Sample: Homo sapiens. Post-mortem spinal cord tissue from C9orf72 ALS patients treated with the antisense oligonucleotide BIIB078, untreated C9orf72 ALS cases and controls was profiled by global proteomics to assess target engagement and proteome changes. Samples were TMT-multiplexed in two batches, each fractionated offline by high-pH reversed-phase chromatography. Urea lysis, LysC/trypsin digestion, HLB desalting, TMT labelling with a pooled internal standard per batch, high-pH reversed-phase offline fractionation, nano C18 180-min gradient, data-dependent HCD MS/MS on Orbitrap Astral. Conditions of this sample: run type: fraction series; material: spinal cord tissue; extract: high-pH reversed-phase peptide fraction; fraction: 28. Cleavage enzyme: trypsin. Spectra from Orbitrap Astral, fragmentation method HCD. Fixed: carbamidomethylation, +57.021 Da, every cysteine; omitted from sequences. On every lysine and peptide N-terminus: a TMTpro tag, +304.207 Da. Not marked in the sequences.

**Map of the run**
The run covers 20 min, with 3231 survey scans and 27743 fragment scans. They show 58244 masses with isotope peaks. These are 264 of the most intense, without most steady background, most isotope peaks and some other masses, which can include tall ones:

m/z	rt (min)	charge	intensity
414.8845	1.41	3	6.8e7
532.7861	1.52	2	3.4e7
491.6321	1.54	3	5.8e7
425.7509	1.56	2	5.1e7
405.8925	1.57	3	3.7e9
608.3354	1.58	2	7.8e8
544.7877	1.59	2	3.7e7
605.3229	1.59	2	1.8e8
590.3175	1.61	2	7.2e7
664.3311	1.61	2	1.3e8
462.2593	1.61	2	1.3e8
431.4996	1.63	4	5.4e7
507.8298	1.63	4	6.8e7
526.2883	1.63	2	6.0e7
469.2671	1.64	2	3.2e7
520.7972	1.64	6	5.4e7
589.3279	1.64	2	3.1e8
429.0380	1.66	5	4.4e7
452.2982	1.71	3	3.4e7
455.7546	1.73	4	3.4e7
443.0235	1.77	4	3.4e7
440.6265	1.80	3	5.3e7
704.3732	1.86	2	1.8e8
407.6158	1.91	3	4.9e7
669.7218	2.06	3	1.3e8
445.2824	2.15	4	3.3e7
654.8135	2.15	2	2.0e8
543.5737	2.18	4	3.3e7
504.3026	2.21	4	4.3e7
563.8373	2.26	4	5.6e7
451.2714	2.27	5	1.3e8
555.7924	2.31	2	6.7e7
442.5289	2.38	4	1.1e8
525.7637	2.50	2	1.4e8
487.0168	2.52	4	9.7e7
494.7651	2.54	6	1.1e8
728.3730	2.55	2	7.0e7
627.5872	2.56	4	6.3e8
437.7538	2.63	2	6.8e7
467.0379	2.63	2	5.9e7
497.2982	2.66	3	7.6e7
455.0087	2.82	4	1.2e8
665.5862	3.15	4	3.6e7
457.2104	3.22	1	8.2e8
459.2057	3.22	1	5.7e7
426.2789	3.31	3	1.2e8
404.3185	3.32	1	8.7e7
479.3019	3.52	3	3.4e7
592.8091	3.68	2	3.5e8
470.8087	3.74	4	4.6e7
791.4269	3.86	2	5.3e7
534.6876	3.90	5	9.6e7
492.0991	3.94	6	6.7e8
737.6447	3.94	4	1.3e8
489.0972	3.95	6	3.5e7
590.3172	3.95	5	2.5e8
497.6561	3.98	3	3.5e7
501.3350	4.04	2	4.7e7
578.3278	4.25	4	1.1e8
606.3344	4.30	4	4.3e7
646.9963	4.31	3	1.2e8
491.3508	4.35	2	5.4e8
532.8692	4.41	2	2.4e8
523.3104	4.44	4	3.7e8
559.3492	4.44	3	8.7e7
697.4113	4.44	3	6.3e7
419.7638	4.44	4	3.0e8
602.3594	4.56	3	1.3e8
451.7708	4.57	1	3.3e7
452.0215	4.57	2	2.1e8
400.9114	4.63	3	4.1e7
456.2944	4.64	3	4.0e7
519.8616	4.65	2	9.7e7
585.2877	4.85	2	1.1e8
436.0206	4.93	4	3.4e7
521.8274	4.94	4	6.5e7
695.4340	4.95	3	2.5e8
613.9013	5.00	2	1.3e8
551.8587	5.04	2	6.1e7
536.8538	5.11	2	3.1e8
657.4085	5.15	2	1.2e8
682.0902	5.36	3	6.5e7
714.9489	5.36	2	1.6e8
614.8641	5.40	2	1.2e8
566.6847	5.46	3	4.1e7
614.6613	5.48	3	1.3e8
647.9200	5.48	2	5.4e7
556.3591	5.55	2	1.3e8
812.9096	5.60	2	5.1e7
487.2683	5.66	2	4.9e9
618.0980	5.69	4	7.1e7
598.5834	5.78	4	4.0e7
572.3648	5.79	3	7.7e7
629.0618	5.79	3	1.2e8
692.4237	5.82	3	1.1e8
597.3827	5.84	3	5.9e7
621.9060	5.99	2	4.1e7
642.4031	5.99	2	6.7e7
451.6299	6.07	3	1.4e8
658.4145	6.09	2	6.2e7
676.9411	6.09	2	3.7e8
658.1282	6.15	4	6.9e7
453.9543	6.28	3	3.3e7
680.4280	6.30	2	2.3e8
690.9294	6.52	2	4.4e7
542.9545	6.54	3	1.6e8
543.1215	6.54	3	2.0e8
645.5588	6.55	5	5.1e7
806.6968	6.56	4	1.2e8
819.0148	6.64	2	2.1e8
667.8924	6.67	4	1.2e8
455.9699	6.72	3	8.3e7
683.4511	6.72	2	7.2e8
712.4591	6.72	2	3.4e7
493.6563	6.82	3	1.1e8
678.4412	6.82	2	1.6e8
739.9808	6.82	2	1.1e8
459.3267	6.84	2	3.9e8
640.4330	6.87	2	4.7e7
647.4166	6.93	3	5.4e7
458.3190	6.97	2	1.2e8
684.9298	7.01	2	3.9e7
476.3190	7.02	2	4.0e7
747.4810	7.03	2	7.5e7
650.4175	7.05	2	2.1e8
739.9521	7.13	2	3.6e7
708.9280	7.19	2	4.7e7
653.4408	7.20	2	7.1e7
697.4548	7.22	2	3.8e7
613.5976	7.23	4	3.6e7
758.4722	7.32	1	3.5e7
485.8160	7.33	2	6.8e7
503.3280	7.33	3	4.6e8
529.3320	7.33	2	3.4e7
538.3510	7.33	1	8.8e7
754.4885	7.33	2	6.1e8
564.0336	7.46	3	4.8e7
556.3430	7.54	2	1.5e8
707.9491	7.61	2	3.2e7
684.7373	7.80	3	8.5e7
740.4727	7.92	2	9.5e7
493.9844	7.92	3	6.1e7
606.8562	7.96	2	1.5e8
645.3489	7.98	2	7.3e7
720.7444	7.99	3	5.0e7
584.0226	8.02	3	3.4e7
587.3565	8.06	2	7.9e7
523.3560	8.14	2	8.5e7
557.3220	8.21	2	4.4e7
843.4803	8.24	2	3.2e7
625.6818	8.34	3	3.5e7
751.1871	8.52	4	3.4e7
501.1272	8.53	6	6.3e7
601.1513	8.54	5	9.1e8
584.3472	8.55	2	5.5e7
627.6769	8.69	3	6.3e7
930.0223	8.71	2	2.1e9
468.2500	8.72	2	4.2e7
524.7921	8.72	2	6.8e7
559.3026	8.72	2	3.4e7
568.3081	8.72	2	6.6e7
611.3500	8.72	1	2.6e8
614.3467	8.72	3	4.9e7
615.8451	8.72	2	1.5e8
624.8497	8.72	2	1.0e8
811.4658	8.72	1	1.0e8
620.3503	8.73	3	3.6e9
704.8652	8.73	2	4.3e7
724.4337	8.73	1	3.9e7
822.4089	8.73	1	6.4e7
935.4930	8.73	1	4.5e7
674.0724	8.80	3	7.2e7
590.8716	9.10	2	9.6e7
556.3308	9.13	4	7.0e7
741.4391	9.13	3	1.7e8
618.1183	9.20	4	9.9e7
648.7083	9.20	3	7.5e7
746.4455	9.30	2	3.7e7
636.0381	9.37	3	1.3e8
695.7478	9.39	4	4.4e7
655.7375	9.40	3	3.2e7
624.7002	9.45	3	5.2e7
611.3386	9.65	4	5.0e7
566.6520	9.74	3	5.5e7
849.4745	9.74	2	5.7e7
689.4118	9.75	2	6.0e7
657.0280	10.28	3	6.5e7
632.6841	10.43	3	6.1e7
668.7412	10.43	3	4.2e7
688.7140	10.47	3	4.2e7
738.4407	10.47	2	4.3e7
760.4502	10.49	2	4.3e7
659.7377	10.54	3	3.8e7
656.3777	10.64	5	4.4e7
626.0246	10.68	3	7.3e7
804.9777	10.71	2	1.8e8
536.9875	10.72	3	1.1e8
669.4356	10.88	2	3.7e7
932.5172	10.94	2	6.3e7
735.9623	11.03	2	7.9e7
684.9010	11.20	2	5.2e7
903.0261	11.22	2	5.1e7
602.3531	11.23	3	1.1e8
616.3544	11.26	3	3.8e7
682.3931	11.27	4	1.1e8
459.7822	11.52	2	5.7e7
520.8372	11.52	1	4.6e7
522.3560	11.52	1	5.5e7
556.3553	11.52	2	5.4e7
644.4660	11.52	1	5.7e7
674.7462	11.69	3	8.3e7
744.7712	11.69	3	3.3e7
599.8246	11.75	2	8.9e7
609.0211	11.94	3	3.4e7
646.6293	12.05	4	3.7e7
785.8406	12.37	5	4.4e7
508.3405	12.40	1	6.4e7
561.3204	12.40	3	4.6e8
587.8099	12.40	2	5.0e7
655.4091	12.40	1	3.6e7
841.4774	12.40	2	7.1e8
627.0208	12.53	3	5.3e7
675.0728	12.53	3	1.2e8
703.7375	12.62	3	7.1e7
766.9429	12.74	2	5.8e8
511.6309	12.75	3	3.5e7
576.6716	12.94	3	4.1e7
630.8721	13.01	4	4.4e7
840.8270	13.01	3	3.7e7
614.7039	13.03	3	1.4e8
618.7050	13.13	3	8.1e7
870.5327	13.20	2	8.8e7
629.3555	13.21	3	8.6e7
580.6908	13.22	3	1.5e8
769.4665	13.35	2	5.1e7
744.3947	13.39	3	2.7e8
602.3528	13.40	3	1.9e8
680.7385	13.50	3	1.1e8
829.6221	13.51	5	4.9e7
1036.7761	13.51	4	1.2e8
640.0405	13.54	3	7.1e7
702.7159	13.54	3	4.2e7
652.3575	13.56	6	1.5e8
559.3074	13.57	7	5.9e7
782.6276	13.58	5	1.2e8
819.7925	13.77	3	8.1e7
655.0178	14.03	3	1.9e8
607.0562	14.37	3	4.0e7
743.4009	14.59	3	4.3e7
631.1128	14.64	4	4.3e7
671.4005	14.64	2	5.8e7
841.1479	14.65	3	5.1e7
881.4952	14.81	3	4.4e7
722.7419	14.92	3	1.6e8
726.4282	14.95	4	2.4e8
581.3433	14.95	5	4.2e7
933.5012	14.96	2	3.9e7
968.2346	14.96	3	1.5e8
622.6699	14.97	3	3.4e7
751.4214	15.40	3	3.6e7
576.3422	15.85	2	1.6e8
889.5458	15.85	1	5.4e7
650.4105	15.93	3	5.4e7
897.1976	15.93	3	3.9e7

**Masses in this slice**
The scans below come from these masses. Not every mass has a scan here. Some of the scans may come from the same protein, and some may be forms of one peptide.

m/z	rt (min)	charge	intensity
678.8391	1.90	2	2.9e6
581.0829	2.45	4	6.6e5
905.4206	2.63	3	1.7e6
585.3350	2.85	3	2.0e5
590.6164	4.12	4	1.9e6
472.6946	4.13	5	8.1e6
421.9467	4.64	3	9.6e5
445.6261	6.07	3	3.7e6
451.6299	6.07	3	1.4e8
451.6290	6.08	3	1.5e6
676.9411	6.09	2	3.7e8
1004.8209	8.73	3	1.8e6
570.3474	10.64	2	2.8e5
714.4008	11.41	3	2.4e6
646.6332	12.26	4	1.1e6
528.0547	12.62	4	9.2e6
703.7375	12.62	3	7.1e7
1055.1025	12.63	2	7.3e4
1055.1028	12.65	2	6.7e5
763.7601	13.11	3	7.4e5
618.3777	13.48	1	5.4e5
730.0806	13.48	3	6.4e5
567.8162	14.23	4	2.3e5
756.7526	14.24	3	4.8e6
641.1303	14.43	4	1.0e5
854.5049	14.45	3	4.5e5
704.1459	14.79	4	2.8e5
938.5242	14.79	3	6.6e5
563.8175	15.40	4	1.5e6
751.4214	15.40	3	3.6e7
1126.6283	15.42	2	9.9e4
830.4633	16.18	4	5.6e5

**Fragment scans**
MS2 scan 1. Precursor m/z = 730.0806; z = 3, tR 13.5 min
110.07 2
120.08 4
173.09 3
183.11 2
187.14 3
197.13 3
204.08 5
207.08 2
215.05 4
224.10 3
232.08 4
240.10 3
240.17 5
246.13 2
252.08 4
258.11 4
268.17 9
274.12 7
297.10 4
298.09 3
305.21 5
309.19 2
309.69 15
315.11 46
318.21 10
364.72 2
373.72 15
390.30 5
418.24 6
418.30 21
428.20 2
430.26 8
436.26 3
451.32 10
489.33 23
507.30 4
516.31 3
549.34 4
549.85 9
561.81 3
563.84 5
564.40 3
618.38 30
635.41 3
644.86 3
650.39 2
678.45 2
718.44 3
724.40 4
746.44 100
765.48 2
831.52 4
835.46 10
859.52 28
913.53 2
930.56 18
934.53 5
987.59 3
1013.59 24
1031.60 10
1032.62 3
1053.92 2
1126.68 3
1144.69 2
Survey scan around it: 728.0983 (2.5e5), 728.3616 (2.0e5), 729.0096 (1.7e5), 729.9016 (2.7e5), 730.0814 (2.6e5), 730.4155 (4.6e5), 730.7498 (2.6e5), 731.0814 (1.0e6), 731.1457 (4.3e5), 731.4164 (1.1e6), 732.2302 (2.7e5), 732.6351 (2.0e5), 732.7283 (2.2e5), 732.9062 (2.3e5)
Annotation: y_1 at 451.32, y_2 at 564.40, y_3 at 678.45, y_4 at 765.48, b_1 at 436.26, b_2 at 549.34, b_3 at 650.39, b_5 at 835.46, b_6 at 934.53, precursor-NH3+++ at 724.40, immonium F at 120.08, whole tag at 305.21
Leading candidate: MLTQGVFDNLSNLK (confidence 90%)
Protein: Leucine-rich repeat transmembrane protein FLRT2 (FLRT2, O43155)

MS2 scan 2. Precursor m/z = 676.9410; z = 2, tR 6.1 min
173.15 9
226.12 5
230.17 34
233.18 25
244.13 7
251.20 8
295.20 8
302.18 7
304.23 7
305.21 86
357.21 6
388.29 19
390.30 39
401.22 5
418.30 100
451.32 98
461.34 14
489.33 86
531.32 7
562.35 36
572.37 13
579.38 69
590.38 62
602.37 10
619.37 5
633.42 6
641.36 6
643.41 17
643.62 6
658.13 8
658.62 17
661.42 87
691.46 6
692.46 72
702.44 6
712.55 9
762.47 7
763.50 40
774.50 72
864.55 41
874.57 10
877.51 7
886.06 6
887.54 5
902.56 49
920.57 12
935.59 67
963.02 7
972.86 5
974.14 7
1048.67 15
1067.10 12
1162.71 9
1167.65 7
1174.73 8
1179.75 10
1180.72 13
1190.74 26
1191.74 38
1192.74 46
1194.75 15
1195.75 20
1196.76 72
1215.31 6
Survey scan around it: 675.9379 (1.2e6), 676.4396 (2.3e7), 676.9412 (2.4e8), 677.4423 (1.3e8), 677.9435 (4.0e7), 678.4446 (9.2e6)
Annotation: y_1 at 451.32, y_2 at 579.38, y_3 at 692.46, y_4 at 763.50, y_5 at 864.55, y_6 at 935.59, b_1 at 418.30, b_2 at 489.33, b_3 at 590.38, b_4 at 661.42, b_5 at 774.50, b_6 at 902.56, y_2-NH3 at 562.35, b_3-H2O at 572.37, b_4-H2O at 643.41, a_1 at 390.30, a_2 at 461.34, a_4 at 633.42, a_6 at 874.57, int ATA-H2O at 226.12, int ATA at 244.13, int ATAL at 357.21, whole tag at 305.21
Leading candidate: LATALQK (confidence 99%)
Protein: Tropomyosin alpha-3 chain (TPM3, P06753) (or a close relative)

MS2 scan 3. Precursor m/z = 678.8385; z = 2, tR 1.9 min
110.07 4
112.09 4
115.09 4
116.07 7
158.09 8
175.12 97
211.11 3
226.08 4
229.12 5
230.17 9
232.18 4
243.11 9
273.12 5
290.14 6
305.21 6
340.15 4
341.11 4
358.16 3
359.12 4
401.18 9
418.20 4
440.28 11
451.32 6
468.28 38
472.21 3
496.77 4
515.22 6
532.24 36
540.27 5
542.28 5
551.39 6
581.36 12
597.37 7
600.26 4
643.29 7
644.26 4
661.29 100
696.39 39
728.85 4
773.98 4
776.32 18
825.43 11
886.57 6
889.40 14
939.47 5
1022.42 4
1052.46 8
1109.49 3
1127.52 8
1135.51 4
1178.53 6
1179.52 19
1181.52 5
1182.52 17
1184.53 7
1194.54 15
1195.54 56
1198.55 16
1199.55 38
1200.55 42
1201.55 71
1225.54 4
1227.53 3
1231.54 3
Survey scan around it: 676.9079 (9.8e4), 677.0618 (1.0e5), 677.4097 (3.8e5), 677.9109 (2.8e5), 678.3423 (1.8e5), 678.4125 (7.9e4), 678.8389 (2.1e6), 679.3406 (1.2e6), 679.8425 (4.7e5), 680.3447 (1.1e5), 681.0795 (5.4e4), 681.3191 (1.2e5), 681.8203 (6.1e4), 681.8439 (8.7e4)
Annotation: y_1 at 175.12, y_2 at 290.14, y_3 at 418.20, y_4 at 532.24, y_5 at 661.29, y_6 at 776.32, y_7 at 889.40, b_1 at 468.28, b_2 at 581.36, b_3 at 696.39, b_4 at 825.43, b_5 at 939.47, y_1-NH3 at 158.09, y_2-NH3 at 273.12, y_3-NH3 at 401.18, y_4-NH3 at 515.22, y_5-NH3 at 644.26, a_1 at 440.28, int ID at 229.12, int NQ at 243.11, int IDE-H2O at 340.15, int IDE at 358.16, int IDEN at 472.21, immonium R-NH3 at 112.09, whole tag at 305.21
Leading candidate: YIDENQDR (confidence 99%)
Protein: Cytosolic non-specific dipeptidase (CNDP2, Q96KP4)

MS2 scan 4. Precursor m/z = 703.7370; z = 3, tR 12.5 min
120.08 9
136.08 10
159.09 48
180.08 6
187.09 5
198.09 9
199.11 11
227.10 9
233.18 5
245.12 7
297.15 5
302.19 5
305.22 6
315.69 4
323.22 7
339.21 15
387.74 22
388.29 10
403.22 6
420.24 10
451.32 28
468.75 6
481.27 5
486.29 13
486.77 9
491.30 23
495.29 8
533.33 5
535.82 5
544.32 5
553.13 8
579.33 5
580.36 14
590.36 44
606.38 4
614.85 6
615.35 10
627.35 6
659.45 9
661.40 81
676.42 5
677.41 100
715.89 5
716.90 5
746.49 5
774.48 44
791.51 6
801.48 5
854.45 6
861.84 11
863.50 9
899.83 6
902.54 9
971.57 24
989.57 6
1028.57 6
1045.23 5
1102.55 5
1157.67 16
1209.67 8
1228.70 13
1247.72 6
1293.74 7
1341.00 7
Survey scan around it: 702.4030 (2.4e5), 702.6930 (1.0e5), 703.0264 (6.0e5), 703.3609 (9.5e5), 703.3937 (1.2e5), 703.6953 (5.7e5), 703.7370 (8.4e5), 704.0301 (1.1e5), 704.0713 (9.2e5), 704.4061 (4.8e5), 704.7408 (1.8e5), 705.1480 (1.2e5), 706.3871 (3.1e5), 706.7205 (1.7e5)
Annotation: y_1 at 451.32, y_2 at 580.36, y_3 at 677.41, y_3++ at 339.21, y_4 at 863.50, b_1 at 491.30, b_2 at 590.36, b_3 at 661.40, b_4 at 774.48, b_5 at 902.54, b_6 at 989.57, y_10-H2O++ at 715.89, b_6-H2O at 971.57, b_8-H2O at 1157.67, b_9-H2O at 1228.70, a_4 at 746.49, int PE-CO at 199.11, int PE at 227.10, immonium W at 159.09
Leading candidate: WVAIQSVSAWPEK (confidence 99%)
Protein: Cytosolic non-specific dipeptidase (CNDP2, Q96KP4)

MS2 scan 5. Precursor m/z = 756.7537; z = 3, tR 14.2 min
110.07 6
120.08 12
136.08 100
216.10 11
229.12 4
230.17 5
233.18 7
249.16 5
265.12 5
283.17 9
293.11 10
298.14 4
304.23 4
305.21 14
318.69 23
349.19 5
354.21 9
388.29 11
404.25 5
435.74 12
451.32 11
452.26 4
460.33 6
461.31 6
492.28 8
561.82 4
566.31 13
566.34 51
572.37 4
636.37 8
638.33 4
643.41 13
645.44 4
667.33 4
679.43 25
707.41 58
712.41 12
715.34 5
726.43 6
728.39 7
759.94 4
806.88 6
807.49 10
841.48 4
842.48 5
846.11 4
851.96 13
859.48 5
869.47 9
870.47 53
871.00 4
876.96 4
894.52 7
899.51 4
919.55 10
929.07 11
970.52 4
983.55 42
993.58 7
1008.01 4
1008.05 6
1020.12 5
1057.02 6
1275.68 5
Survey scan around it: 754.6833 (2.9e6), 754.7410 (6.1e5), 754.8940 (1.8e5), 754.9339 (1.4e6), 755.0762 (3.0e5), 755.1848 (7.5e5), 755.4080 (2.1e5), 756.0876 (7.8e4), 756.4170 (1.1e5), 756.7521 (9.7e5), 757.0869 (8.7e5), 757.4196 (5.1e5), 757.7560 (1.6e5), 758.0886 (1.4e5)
Annotation: y_2 at 566.34, y_3 at 679.43, y_4 at 807.49, y_4++ at 404.25, y_5 at 894.52, y_6 at 993.58, y_7++ at 561.82, b_3 at 636.37, b_4 at 707.41, b_5 at 870.47, b_6 at 983.55, b_8 at 1275.68, b_3-CH4SO at 572.37, b_4-CH4SO at 643.41, b_6-CH4SO at 919.55, a_5 at 842.48, int SQ at 216.10, int EV at 229.12, int YE-CO at 265.12, int YE at 293.11, immonium Y at 136.08, whole tag at 305.21
Leading candidate: M(ox)LAAYLYEVSQLKD (confidence 99%)
Protein: Cytosolic non-specific dipeptidase (CNDP2, Q96KP4)

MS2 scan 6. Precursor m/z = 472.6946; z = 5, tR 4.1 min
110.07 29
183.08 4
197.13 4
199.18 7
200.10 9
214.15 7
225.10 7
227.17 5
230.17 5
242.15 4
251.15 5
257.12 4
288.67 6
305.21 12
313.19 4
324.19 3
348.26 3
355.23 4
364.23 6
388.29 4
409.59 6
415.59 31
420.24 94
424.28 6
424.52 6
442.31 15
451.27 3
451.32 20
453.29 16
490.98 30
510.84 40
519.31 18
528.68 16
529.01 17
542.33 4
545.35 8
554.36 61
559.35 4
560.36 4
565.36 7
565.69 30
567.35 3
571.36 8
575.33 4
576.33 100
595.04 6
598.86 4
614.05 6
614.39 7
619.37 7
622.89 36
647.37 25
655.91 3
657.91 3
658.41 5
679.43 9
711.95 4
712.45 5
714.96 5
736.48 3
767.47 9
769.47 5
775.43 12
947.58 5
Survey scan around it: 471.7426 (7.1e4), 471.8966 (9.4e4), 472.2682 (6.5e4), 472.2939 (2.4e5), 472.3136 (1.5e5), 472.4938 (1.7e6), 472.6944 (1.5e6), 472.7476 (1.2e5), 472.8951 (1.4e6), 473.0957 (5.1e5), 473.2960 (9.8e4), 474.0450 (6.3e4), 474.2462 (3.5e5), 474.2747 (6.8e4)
Annotation: y_1 at 451.32, y_2++ at 442.31, y_3++ at 510.84, y_4++ at 554.36, y_5++ at 622.89, y_5+++ at 415.59, y_6++ at 679.43, y_6+++ at 453.29, y_7+++ at 490.98, y_8+++ at 528.68, y_9+++ at 571.36, y_10+++ at 595.04, y_11+++ at 614.05, b_1 at 420.24, b_2 at 519.31, b_3 at 576.33, b_4 at 647.37, b_5 at 775.43, y_4-H2O++ at 545.35, a_4 at 619.37, int IL-CO at 199.18, int AQ at 200.10, int QI-CO at 214.15, int HS at 225.10, int IL at 227.17, int QI at 242.15, int LH at 251.15, int GAQ at 257.12, int AQI at 313.19, int QIL at 355.23, int LLH at 364.23, int LLHS at 451.27, immonium H at 110.07, whole tag at 305.21, y_8+++ 13C at 529.01, y_11+++ 13C at 614.39
Leading candidate: DVGAQILLHSHKK picked at isotope +1 (confidence 99%)
Protein: Cytosolic non-specific dipeptidase (CNDP2, Q96KP4)

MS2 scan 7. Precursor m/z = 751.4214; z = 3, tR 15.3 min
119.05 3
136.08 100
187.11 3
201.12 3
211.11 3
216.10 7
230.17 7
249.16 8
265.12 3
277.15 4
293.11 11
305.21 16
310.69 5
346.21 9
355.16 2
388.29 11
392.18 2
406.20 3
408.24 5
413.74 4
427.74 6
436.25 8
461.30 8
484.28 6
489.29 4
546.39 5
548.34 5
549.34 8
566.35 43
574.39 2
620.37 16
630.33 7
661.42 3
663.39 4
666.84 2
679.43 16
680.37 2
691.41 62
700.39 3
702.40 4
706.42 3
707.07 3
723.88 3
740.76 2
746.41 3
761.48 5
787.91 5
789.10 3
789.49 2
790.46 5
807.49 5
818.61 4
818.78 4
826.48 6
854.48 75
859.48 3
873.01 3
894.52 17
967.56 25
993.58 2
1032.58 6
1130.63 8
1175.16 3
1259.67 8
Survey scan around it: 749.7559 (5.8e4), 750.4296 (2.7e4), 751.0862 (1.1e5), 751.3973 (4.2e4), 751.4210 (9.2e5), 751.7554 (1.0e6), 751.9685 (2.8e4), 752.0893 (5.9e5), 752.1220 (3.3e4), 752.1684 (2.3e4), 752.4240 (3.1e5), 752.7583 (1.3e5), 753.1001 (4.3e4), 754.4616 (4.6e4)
Against scan 5, this peptide measures about 16.00 Da lighter. Shared peaks include that scan's y_2, y_3, y_4, y_5 and y_6. Moved by the same mass: that scan's b_3 to 620.37, b_4 to 691.41, b_5 to 854.48, b_6 to 967.56, b_8 to 1259.67.
Annotation: y_2 at 566.35, y_3 at 679.43, y_4 at 807.49, y_5 at 894.52, y_6 at 993.58, b_1 at 436.25, b_2 at 549.34, b_3 at 620.37, b_4 at 691.41, b_5 at 854.48, b_6 at 967.56, b_7 at 1130.63, b_8 at 1259.67, y_2-H2O at 548.34, y_3-H2O at 661.42, y_4-H2O at 789.49, y_4-NH3 at 790.46, a_5 at 826.48, int VS at 187.11, int SQ at 216.10, int YL-CO at 249.16, int YE-CO at 265.12, int YL at 277.15, int YE at 293.11, int YEV at 392.18, int LYE at 406.20, int LK at 546.39, int SQLK at 761.48, immonium Y at 136.08, whole tag at 305.21
Leading candidate: MLAAYLYEVSQLKD (confidence 99%)
Protein: Cytosolic non-specific dipeptidase (CNDP2, Q96KP4)

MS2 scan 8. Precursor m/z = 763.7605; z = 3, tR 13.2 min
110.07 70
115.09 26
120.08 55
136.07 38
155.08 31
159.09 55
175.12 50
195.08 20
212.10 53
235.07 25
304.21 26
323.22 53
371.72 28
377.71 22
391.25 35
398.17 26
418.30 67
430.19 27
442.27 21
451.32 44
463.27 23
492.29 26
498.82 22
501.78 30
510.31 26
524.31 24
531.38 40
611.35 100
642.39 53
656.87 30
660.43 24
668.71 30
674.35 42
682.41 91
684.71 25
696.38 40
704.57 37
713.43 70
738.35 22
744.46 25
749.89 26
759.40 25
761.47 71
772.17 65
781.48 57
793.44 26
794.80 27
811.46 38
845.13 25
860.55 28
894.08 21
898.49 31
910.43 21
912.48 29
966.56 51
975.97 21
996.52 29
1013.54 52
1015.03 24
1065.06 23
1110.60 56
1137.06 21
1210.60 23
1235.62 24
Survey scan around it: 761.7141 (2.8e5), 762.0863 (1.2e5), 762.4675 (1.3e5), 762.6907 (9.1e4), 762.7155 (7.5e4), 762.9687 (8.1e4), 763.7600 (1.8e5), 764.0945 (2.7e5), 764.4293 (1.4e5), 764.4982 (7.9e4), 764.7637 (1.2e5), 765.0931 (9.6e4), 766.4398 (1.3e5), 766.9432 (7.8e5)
Annotation: y_1 at 175.12, y_6 at 642.39, y_7 at 713.43, y_10 at 1013.54, y_11 at 1110.60, b_1 at 418.30, b_3 at 682.41, b_4 at 781.48, b_6 at 966.56, y_10-NH3 at 996.52, int PGG at 212.10, immonium Y at 136.07, immonium W at 159.09
Leading candidate: ITYVANVNPGGWAPASVLR (confidence 99%)
Protein: Ceramide transfer protein (CERT1, Q9Y5P4)

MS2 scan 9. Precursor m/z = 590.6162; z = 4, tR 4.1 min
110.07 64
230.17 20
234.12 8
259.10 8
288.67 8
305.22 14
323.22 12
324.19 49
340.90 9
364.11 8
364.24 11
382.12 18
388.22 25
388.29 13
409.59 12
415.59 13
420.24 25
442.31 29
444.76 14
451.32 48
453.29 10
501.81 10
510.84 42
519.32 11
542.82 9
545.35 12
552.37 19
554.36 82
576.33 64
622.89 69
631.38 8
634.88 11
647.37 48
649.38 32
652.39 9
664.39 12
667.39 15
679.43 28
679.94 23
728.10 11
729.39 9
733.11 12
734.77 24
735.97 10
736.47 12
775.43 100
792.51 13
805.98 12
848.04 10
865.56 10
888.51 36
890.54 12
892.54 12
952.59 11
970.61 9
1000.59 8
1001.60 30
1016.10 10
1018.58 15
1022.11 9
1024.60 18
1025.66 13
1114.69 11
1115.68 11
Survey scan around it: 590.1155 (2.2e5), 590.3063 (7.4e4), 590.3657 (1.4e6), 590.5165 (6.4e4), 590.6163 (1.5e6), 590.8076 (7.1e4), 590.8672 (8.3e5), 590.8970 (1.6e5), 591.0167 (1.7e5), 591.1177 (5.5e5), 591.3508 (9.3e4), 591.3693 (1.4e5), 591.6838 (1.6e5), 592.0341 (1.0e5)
Annotation: y_1 at 451.32, y_2++ at 442.31, y_3++ at 510.84, y_3+++ at 340.90, y_4++ at 554.36, y_5++ at 622.89, y_5+++ at 415.59, y_6++ at 679.43, y_6+++ at 453.29, y_7++ at 735.97, y_8++ at 792.51, b_1 at 420.24, b_2 at 519.32, b_3 at 576.33, b_4 at 647.37, b_5 at 775.43, b_6 at 888.51, b_7 at 1001.60, b_8 at 1114.69, y_4-H2O++ at 545.35, y_9-NH3++ at 848.04, immonium H at 110.07, whole tag at 305.22, y_7++ 13C at 736.47
Leading candidate: DVGAQILLHSHKK picked at isotope +1 (confidence 99%)
Protein: Cytosolic non-specific dipeptidase (CNDP2, Q96KP4)

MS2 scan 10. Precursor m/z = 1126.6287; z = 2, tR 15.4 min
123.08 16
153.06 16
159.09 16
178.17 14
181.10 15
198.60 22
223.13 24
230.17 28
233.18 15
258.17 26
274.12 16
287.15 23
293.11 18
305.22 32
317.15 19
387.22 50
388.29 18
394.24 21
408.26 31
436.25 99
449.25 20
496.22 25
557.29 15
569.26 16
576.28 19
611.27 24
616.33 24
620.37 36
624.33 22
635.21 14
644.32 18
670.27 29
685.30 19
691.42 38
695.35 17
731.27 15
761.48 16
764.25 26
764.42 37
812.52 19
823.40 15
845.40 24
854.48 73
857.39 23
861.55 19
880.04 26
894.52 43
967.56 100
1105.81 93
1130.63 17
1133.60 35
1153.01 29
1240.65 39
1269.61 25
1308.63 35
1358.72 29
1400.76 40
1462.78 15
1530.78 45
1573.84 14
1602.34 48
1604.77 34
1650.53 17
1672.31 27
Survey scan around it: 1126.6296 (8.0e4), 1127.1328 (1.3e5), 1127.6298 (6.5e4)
Same neutral mass as scan 7, at another charge and at about the same time. Recurring here: that scan's b_1, b_3, b_4, b_5, b_6, b_7 and y_5.
Annotation: y_5 at 894.52, b_1 at 436.25, b_3 at 620.37, b_4 at 691.42, b_5 at 854.48, b_6 at 967.56, b_7 at 1130.63, b_9 at 1358.72, b_11 at 1573.84, a_1 at 408.26, int YLYE at 569.26, int SQLK at 761.48, whole tag at 305.22
Leading candidate: MLAAYLYEVSQLKD (confidence 99%)
Protein: Cytosolic non-specific dipeptidase (CNDP2, Q96KP4)

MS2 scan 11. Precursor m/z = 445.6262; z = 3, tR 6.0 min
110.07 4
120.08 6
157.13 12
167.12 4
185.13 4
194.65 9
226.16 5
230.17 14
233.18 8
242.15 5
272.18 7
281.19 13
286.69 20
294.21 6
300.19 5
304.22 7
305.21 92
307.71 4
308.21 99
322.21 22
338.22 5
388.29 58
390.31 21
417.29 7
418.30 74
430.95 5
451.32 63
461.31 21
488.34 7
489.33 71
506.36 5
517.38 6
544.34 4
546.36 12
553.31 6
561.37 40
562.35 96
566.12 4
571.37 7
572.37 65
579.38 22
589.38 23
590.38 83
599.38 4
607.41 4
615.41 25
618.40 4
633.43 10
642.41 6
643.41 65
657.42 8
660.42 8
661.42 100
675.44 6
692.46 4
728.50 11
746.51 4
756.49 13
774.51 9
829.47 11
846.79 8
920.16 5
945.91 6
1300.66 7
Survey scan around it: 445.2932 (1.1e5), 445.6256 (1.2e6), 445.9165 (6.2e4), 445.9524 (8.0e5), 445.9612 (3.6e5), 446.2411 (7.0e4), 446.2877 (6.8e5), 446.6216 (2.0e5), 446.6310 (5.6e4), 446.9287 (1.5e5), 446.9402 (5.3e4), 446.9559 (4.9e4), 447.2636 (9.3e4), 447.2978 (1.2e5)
Annotation: none
Leading candidate: unidentified

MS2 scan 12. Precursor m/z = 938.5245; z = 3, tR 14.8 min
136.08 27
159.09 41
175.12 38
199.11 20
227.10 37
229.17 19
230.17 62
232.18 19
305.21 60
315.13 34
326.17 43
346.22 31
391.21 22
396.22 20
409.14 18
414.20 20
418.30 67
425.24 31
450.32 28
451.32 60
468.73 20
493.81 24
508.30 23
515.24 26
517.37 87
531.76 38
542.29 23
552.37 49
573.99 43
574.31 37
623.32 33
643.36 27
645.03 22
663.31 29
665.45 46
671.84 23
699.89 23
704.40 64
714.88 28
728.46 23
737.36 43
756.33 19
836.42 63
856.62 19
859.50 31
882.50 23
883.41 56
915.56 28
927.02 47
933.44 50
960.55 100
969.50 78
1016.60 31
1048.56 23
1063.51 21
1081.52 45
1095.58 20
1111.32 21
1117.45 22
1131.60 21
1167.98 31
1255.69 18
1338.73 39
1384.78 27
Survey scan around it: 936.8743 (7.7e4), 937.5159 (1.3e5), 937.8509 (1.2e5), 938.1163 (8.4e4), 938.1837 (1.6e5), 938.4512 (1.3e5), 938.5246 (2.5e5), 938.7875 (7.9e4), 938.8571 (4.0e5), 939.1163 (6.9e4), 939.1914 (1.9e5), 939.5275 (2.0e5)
Annotation: y_1 at 451.32, y_2 at 552.37, y_3 at 665.45, y_5 at 915.56, y_6 at 1016.60, b_1 at 418.30, b_2 at 517.37, b_4 at 728.46, b_5 at 859.50, b_6 at 960.55, b_10 at 1384.78, int GEQ at 315.13, int PEV at 326.17, int VGEQ at 414.20, int PEVV at 425.24, immonium Y at 136.08, whole tag at 305.21
Leading candidate: LVPNMTPEVVGEQVTSYLTK (confidence 99%)
Protein: Cytosolic non-specific dipeptidase (CNDP2, Q96KP4)

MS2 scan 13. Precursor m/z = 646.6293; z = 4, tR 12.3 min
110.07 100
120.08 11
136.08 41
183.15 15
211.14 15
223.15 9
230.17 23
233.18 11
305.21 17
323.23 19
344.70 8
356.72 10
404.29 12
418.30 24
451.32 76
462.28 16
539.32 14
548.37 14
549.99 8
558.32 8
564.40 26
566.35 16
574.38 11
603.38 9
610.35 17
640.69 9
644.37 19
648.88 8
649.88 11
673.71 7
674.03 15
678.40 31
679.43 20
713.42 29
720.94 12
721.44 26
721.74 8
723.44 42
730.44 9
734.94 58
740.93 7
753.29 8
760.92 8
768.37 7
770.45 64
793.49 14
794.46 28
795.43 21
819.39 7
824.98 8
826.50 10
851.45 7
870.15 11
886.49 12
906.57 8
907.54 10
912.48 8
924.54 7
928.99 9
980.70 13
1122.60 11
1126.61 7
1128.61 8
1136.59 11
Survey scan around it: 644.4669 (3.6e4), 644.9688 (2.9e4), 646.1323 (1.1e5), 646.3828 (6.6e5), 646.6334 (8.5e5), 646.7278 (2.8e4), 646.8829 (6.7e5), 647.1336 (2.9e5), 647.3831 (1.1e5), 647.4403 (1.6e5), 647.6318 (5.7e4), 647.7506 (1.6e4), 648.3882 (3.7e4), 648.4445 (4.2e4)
Annotation: none
Leading candidate: unassigned

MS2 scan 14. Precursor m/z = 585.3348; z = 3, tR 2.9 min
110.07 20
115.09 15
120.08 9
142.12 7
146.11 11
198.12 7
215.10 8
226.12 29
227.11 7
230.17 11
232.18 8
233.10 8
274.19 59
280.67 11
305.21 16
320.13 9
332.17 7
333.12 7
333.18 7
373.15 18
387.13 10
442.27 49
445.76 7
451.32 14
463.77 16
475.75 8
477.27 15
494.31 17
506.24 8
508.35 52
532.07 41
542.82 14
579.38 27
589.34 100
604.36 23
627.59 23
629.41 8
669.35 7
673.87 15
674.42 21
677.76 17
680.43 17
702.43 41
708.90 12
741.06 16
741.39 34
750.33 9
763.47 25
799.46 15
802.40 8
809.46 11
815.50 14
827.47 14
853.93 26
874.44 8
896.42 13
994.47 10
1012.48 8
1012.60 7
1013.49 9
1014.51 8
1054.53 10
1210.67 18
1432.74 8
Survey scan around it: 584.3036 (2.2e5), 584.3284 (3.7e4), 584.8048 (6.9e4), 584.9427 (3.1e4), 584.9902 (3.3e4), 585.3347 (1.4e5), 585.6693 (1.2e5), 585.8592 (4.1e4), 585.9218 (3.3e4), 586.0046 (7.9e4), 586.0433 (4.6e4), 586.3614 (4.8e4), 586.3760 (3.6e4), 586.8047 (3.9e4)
Annotation: y_1 at 451.32, y_2 at 508.35, y_3 at 579.38, y_4 at 680.43, y_5 at 827.47, b_1 at 442.27, b_2 at 589.34, b_3 at 702.43, b_4 at 799.46, y_5-H2O at 809.46, a_3 at 674.42, int M(ox)TA at 320.13, int PQM(ox) at 373.15, immonium H at 110.07, immonium F at 120.08, whole tag at 305.21
Leading candidate: HFIPQM(ox)TAGK (confidence 99%)
Protein: Long-chain specific acyl-CoA dehydrogenase, mitochondrial (ACADL, P28330)

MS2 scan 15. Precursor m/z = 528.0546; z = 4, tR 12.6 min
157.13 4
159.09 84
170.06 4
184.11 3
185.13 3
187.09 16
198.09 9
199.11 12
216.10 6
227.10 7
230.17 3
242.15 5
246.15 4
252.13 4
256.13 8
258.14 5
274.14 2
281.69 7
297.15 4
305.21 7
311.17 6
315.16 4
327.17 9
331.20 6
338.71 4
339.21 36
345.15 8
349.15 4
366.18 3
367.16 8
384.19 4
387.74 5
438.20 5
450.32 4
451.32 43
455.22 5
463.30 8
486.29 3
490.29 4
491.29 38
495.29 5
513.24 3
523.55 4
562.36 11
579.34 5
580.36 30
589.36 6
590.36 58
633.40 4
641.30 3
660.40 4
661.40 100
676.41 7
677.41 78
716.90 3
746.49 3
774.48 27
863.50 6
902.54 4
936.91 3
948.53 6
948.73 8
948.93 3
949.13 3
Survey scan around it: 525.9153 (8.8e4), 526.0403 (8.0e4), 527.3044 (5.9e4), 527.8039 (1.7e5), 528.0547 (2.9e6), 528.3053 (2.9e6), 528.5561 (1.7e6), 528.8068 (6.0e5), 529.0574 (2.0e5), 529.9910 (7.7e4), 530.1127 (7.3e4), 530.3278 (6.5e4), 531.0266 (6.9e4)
Same neutral mass as scan 4, in a different charge state and at about the same time. The peaks in common include that scan's b_3, b_4, b_5, y_1, y_2, y_3, y_3++ and y_4.
Annotation: y_1 at 451.32, y_2 at 580.36, y_3 at 677.41, y_3++ at 339.21, y_4 at 863.50, b_1 at 491.29, b_2 at 590.36, b_3 at 661.40, b_4 at 774.48, b_5 at 902.54, a_1 at 463.30, a_2 at 562.36, a_3 at 633.40, a_4 at 746.49, precursor-H2O++++ at 523.55, int AI-CO at 157.13, int AI at 185.13, int QS-H2O at 198.09, int PE-CO at 199.11, int QS at 216.10, int PE at 227.10, int IQ at 242.15, int SVS-H2O at 256.13, int VSA at 258.14, int SVS at 274.14, int QSV-H2O at 297.15, int QSV at 315.16, int SAW at 345.15, immonium W at 159.09, whole tag at 305.21
Leading candidate: WVAIQSVSAWPEK (confidence 99%)
Protein: Cytosolic non-specific dipeptidase (CNDP2, Q96KP4)

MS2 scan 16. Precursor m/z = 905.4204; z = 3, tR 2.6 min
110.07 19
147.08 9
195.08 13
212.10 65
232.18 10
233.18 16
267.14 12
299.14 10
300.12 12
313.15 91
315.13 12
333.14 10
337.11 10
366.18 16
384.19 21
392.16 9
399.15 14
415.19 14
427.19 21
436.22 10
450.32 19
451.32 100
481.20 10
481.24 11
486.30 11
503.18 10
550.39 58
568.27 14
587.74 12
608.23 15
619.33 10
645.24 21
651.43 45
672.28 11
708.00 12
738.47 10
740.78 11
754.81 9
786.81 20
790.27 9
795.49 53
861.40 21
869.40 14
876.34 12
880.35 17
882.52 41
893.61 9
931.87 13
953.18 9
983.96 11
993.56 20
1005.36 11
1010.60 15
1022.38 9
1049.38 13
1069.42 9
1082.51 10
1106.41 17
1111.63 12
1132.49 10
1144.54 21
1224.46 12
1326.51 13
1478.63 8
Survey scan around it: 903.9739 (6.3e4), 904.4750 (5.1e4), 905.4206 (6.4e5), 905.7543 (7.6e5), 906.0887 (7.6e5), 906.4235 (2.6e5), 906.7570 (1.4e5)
Annotation: none
Leading candidate: unknown

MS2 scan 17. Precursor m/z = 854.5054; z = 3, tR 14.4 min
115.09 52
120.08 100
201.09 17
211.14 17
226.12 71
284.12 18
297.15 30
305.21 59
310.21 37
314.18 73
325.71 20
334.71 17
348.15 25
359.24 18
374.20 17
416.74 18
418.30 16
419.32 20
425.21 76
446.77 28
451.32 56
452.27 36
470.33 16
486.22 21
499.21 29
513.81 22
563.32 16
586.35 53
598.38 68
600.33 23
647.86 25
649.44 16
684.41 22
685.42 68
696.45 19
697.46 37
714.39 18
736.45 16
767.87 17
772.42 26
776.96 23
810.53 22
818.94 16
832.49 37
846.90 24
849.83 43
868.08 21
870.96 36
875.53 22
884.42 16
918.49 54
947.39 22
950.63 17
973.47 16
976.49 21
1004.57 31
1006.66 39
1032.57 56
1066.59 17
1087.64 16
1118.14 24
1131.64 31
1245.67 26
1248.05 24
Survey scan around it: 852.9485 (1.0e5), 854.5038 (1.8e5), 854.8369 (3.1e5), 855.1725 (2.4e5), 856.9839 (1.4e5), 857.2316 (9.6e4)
Annotation: y_1 at 451.32, y_2 at 598.38, y_3 at 697.46, y_4 at 810.53, y_6 at 1006.66, b_3 at 586.35, b_4 at 685.42, b_5 at 832.49, b_7 at 1032.57, b_8 at 1131.64, a_7 at 1004.57, int PQA at 297.15, int PVL at 310.21, int FAE at 348.15, int PQAQ at 425.21, immonium F at 120.08, whole tag at 305.21
Leading candidate: PPSVFAEVPQAQPVLVFK (confidence 99%)
Protein: Aspartate aminotransferase, cytoplasmic (GOT1, P17174)

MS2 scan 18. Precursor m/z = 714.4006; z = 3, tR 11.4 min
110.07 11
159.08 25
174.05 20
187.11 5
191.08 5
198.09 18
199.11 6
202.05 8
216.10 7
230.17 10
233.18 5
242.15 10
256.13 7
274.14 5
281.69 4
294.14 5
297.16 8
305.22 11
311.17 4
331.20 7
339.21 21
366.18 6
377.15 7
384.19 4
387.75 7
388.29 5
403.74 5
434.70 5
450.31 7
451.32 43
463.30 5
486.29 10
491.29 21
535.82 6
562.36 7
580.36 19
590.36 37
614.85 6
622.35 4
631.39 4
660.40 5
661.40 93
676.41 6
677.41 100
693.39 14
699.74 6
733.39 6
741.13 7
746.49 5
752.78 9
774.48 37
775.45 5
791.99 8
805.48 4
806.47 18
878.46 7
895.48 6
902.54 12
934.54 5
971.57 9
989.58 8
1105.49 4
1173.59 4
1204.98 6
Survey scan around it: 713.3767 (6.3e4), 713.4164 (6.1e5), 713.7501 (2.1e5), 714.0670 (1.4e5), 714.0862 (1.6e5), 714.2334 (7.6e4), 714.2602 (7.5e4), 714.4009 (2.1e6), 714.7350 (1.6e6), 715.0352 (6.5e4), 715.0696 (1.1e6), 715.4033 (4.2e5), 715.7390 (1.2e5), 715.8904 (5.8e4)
Compared with scan 15, the neutral mass is about 31.99 Da heavier. Shared peaks include scan 15's b_2, b_3, b_4, b_5, y_1, y_2, y_3 and y_3++. Moved by the same mass: that scan's y_4 to 895.48.
Annotation: y_1 at 451.32, y_2 at 580.36, y_3 at 677.41, y_3++ at 339.21, y_4 at 895.48, b_1 at 491.29, b_2 at 590.36, b_3 at 661.40, b_4 at 774.48, b_5 at 902.54, b_6 at 989.58, y_4-NH3 at 878.46, b_6-H2O at 971.57, a_1 at 463.30, a_2 at 562.36, a_4 at 746.49, int SV at 187.11, int QS-H2O at 198.09, int QS at 216.10, int IQ at 242.15, int SVS-H2O at 256.13, int SVS at 274.14, int SAW(diox) at 377.15, whole tag at 305.22
Leading candidate: WVAIQSVSAW(diox)PEK (confidence 90%)
Protein: Cytosolic non-specific dipeptidase (CNDP2, Q96KP4)

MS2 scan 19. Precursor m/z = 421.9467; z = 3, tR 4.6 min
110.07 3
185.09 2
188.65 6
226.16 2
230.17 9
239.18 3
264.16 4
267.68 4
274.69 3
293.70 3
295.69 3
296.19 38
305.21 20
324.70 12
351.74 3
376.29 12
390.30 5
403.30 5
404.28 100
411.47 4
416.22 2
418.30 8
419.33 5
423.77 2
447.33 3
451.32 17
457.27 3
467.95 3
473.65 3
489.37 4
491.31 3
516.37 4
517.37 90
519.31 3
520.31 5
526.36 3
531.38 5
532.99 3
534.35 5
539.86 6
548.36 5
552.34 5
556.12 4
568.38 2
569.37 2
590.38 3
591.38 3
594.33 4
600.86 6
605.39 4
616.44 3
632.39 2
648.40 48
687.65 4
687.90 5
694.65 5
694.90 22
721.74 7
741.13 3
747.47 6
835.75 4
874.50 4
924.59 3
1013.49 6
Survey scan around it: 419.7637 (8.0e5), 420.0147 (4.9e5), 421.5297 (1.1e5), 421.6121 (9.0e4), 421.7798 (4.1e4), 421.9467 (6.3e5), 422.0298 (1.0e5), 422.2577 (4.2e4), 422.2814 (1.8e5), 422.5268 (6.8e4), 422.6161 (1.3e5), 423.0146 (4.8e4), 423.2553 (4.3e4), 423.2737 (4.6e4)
Annotation: y_1 at 451.32, y_1++ at 226.16, y_2 at 534.35, y_2++ at 267.68, y_3 at 591.38, y_3++ at 296.19, y_4 at 648.40, y_4++ at 324.70, y_5 at 747.47, b_1 at 404.28, b_2 at 517.37, a_1 at 376.29, a_2 at 489.37, whole tag at 305.21
Leading candidate: VLVGGT(-h2o)K (confidence 90%)
Protein: CAP-Gly domain-containing linker protein 1 (CLIP1, P30622) (or a close relative)

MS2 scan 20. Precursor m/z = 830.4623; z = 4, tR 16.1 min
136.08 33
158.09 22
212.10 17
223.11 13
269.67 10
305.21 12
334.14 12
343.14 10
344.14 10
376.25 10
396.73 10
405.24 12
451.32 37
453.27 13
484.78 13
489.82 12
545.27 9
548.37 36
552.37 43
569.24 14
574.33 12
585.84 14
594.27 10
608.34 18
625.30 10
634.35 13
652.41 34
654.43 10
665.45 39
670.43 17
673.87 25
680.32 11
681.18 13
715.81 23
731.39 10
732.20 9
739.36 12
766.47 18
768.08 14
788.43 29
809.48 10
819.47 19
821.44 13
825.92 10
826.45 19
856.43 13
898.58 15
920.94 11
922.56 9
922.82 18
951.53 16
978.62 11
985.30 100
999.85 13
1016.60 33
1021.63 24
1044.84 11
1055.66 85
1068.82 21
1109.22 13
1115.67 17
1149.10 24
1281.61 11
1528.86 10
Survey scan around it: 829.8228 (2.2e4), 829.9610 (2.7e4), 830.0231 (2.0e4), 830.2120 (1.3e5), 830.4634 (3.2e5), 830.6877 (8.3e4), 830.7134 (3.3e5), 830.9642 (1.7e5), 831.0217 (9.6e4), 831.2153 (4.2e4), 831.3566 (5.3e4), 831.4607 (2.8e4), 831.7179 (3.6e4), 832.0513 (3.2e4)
Annotation: y_1 at 451.32, y_2 at 552.37, y_3 at 665.45, y_6 at 1016.60, y_7 at 1115.67, y_11 at 1528.86, b_3 at 652.41, immonium Y at 136.08, whole tag at 305.21
Leading candidate: FSIRLVPN(deam)MTPEVVGEQVTSYLTK picked at isotope +1 (confidence 80%); alternatively none of these (confidence 20%)
Protein: Cytosolic non-specific dipeptidase (CNDP2, Q96KP4), if the peptide is right

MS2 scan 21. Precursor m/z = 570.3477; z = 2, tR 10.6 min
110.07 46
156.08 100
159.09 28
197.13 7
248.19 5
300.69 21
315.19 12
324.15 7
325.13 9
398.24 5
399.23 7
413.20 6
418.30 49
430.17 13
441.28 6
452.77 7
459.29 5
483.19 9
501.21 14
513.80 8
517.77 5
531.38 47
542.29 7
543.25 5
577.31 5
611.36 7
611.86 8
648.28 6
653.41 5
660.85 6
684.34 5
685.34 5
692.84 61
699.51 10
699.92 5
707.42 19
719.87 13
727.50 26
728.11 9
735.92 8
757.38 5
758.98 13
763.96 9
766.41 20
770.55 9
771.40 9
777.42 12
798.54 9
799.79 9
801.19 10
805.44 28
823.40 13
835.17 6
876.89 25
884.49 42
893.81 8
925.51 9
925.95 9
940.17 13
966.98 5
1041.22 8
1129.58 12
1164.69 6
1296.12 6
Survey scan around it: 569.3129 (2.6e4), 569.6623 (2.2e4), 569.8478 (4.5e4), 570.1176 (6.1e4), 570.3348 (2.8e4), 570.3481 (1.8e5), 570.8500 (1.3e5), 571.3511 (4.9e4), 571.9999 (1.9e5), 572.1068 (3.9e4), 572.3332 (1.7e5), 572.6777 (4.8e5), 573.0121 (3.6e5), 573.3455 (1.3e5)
Annotation: y_1 at 156.08, y_3 at 413.20, b_1 at 418.30, b_2 at 531.38, b_4 at 727.50, b_5 at 798.54, y_2-H2O at 324.15, a_4 at 699.51, a_5 at 770.55, immonium H at 110.07, immonium W at 159.09
Leading candidate: ILPVAWH (confidence 95%)
Protein: Lactadherin (MFGE8, Q08431)

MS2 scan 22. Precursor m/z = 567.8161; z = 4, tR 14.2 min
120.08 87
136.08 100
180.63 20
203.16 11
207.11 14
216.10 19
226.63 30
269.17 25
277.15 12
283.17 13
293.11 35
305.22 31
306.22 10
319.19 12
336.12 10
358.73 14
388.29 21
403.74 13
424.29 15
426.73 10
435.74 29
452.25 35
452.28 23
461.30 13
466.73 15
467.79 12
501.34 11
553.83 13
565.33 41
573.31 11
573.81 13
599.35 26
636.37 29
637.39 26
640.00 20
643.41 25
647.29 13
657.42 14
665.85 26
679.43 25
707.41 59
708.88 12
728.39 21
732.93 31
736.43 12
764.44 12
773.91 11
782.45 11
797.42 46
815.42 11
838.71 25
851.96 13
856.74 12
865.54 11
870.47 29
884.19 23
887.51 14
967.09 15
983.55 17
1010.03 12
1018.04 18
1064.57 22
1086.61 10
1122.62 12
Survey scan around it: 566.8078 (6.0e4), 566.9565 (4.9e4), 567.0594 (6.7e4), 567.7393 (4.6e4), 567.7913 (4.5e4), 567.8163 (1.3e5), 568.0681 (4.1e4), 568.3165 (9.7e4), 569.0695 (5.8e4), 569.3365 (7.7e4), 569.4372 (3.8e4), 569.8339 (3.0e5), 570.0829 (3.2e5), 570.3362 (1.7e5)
Same neutral mass as scan 5, in a different charge state and at about the same time. Recurring here: scan 5's b_3, b_4, b_5, b_6 and y_3.
Annotation: y_3 at 679.43, y_7 at 1122.62, b_1 at 452.25, b_2 at 565.33, b_3 at 636.37, b_4 at 707.41, b_5 at 870.47, b_6 at 983.55, b_2-CH4SO at 501.34, b_4-CH4SO at 643.41, immonium Y at 136.08, whole tag at 305.22
Leading candidate: M(ox)LAAYLYEVSQLKD (confidence 99%)
Protein: Cytosolic non-specific dipeptidase (CNDP2, Q96KP4)

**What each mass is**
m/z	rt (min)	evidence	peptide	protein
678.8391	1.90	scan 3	YIDENQDR	CNDP2
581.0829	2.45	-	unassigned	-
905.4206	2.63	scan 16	unassigned	-
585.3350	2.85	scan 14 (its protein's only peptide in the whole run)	HFIPQM(ox)TAGK	ACADL (rests on one peptide)
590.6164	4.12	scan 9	DVGAQILLHSHKK picked at isotope +1	CNDP2
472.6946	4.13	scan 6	DVGAQILLHSHKK picked at isotope +1	CNDP2
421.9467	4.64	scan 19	VLVGGT(-h2o)K	CLIP1 (or a close relative)
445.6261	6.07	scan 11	unassigned	-
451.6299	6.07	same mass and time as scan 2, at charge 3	LATALQK	TPM3 (or a close relative)
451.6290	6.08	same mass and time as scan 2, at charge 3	LATALQK	TPM3 (or a close relative)
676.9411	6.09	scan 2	LATALQK	TPM3 (or a close relative)
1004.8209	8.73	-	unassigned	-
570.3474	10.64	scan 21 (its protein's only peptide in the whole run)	ILPVAWH	MFGE8 (rests on one peptide)
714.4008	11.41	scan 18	WVAIQSVSAW(diox)PEK	CNDP2
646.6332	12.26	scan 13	unassigned	-
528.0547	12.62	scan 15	WVAIQSVSAWPEK	CNDP2
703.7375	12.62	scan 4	WVAIQSVSAWPEK	CNDP2
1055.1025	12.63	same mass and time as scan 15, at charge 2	WVAIQSVSAWPEK	CNDP2
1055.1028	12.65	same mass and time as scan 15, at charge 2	WVAIQSVSAWPEK	CNDP2
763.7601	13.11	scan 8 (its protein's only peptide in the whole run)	ITYVANVNPGGWAPASVLR	CERT1 (rests on one peptide)
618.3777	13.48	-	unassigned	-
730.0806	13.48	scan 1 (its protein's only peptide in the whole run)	MLTQGVFDNLSNLK	FLRT2 (rests on one peptide)
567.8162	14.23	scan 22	M(ox)LAAYLYEVSQLKD	CNDP2
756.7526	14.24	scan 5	M(ox)LAAYLYEVSQLKD	CNDP2
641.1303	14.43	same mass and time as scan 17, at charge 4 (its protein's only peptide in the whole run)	PPSVFAEVPQAQPVLVFK	GOT1 (rests on one peptide)
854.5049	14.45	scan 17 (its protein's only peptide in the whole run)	PPSVFAEVPQAQPVLVFK	GOT1 (rests on one peptide)
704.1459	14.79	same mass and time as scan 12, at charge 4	LVPNMTPEVVGEQVTSYLTK	CNDP2
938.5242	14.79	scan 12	LVPNMTPEVVGEQVTSYLTK	CNDP2
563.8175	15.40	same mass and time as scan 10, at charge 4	MLAAYLYEVSQLKD	CNDP2
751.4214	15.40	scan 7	MLAAYLYEVSQLKD	CNDP2
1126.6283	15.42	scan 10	MLAAYLYEVSQLKD	CNDP2
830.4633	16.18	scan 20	FSIRLVPN(deam)MTPEVVGEQVTSYLTK picked at isotope +1 (uncertain)	CNDP2, if the peptide is right

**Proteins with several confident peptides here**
- Scans 3, 4, 5, 6, 7, 9, 10, 12, 15, 18 and 22: 5 peptides of Cytosolic non-specific dipeptidase (CNDP2, Q96KP4). These scans cover residues 10-17, 25-37, 290-302, 344-363 and 462-475 of its 475 residues. Scan 20 may belong here too.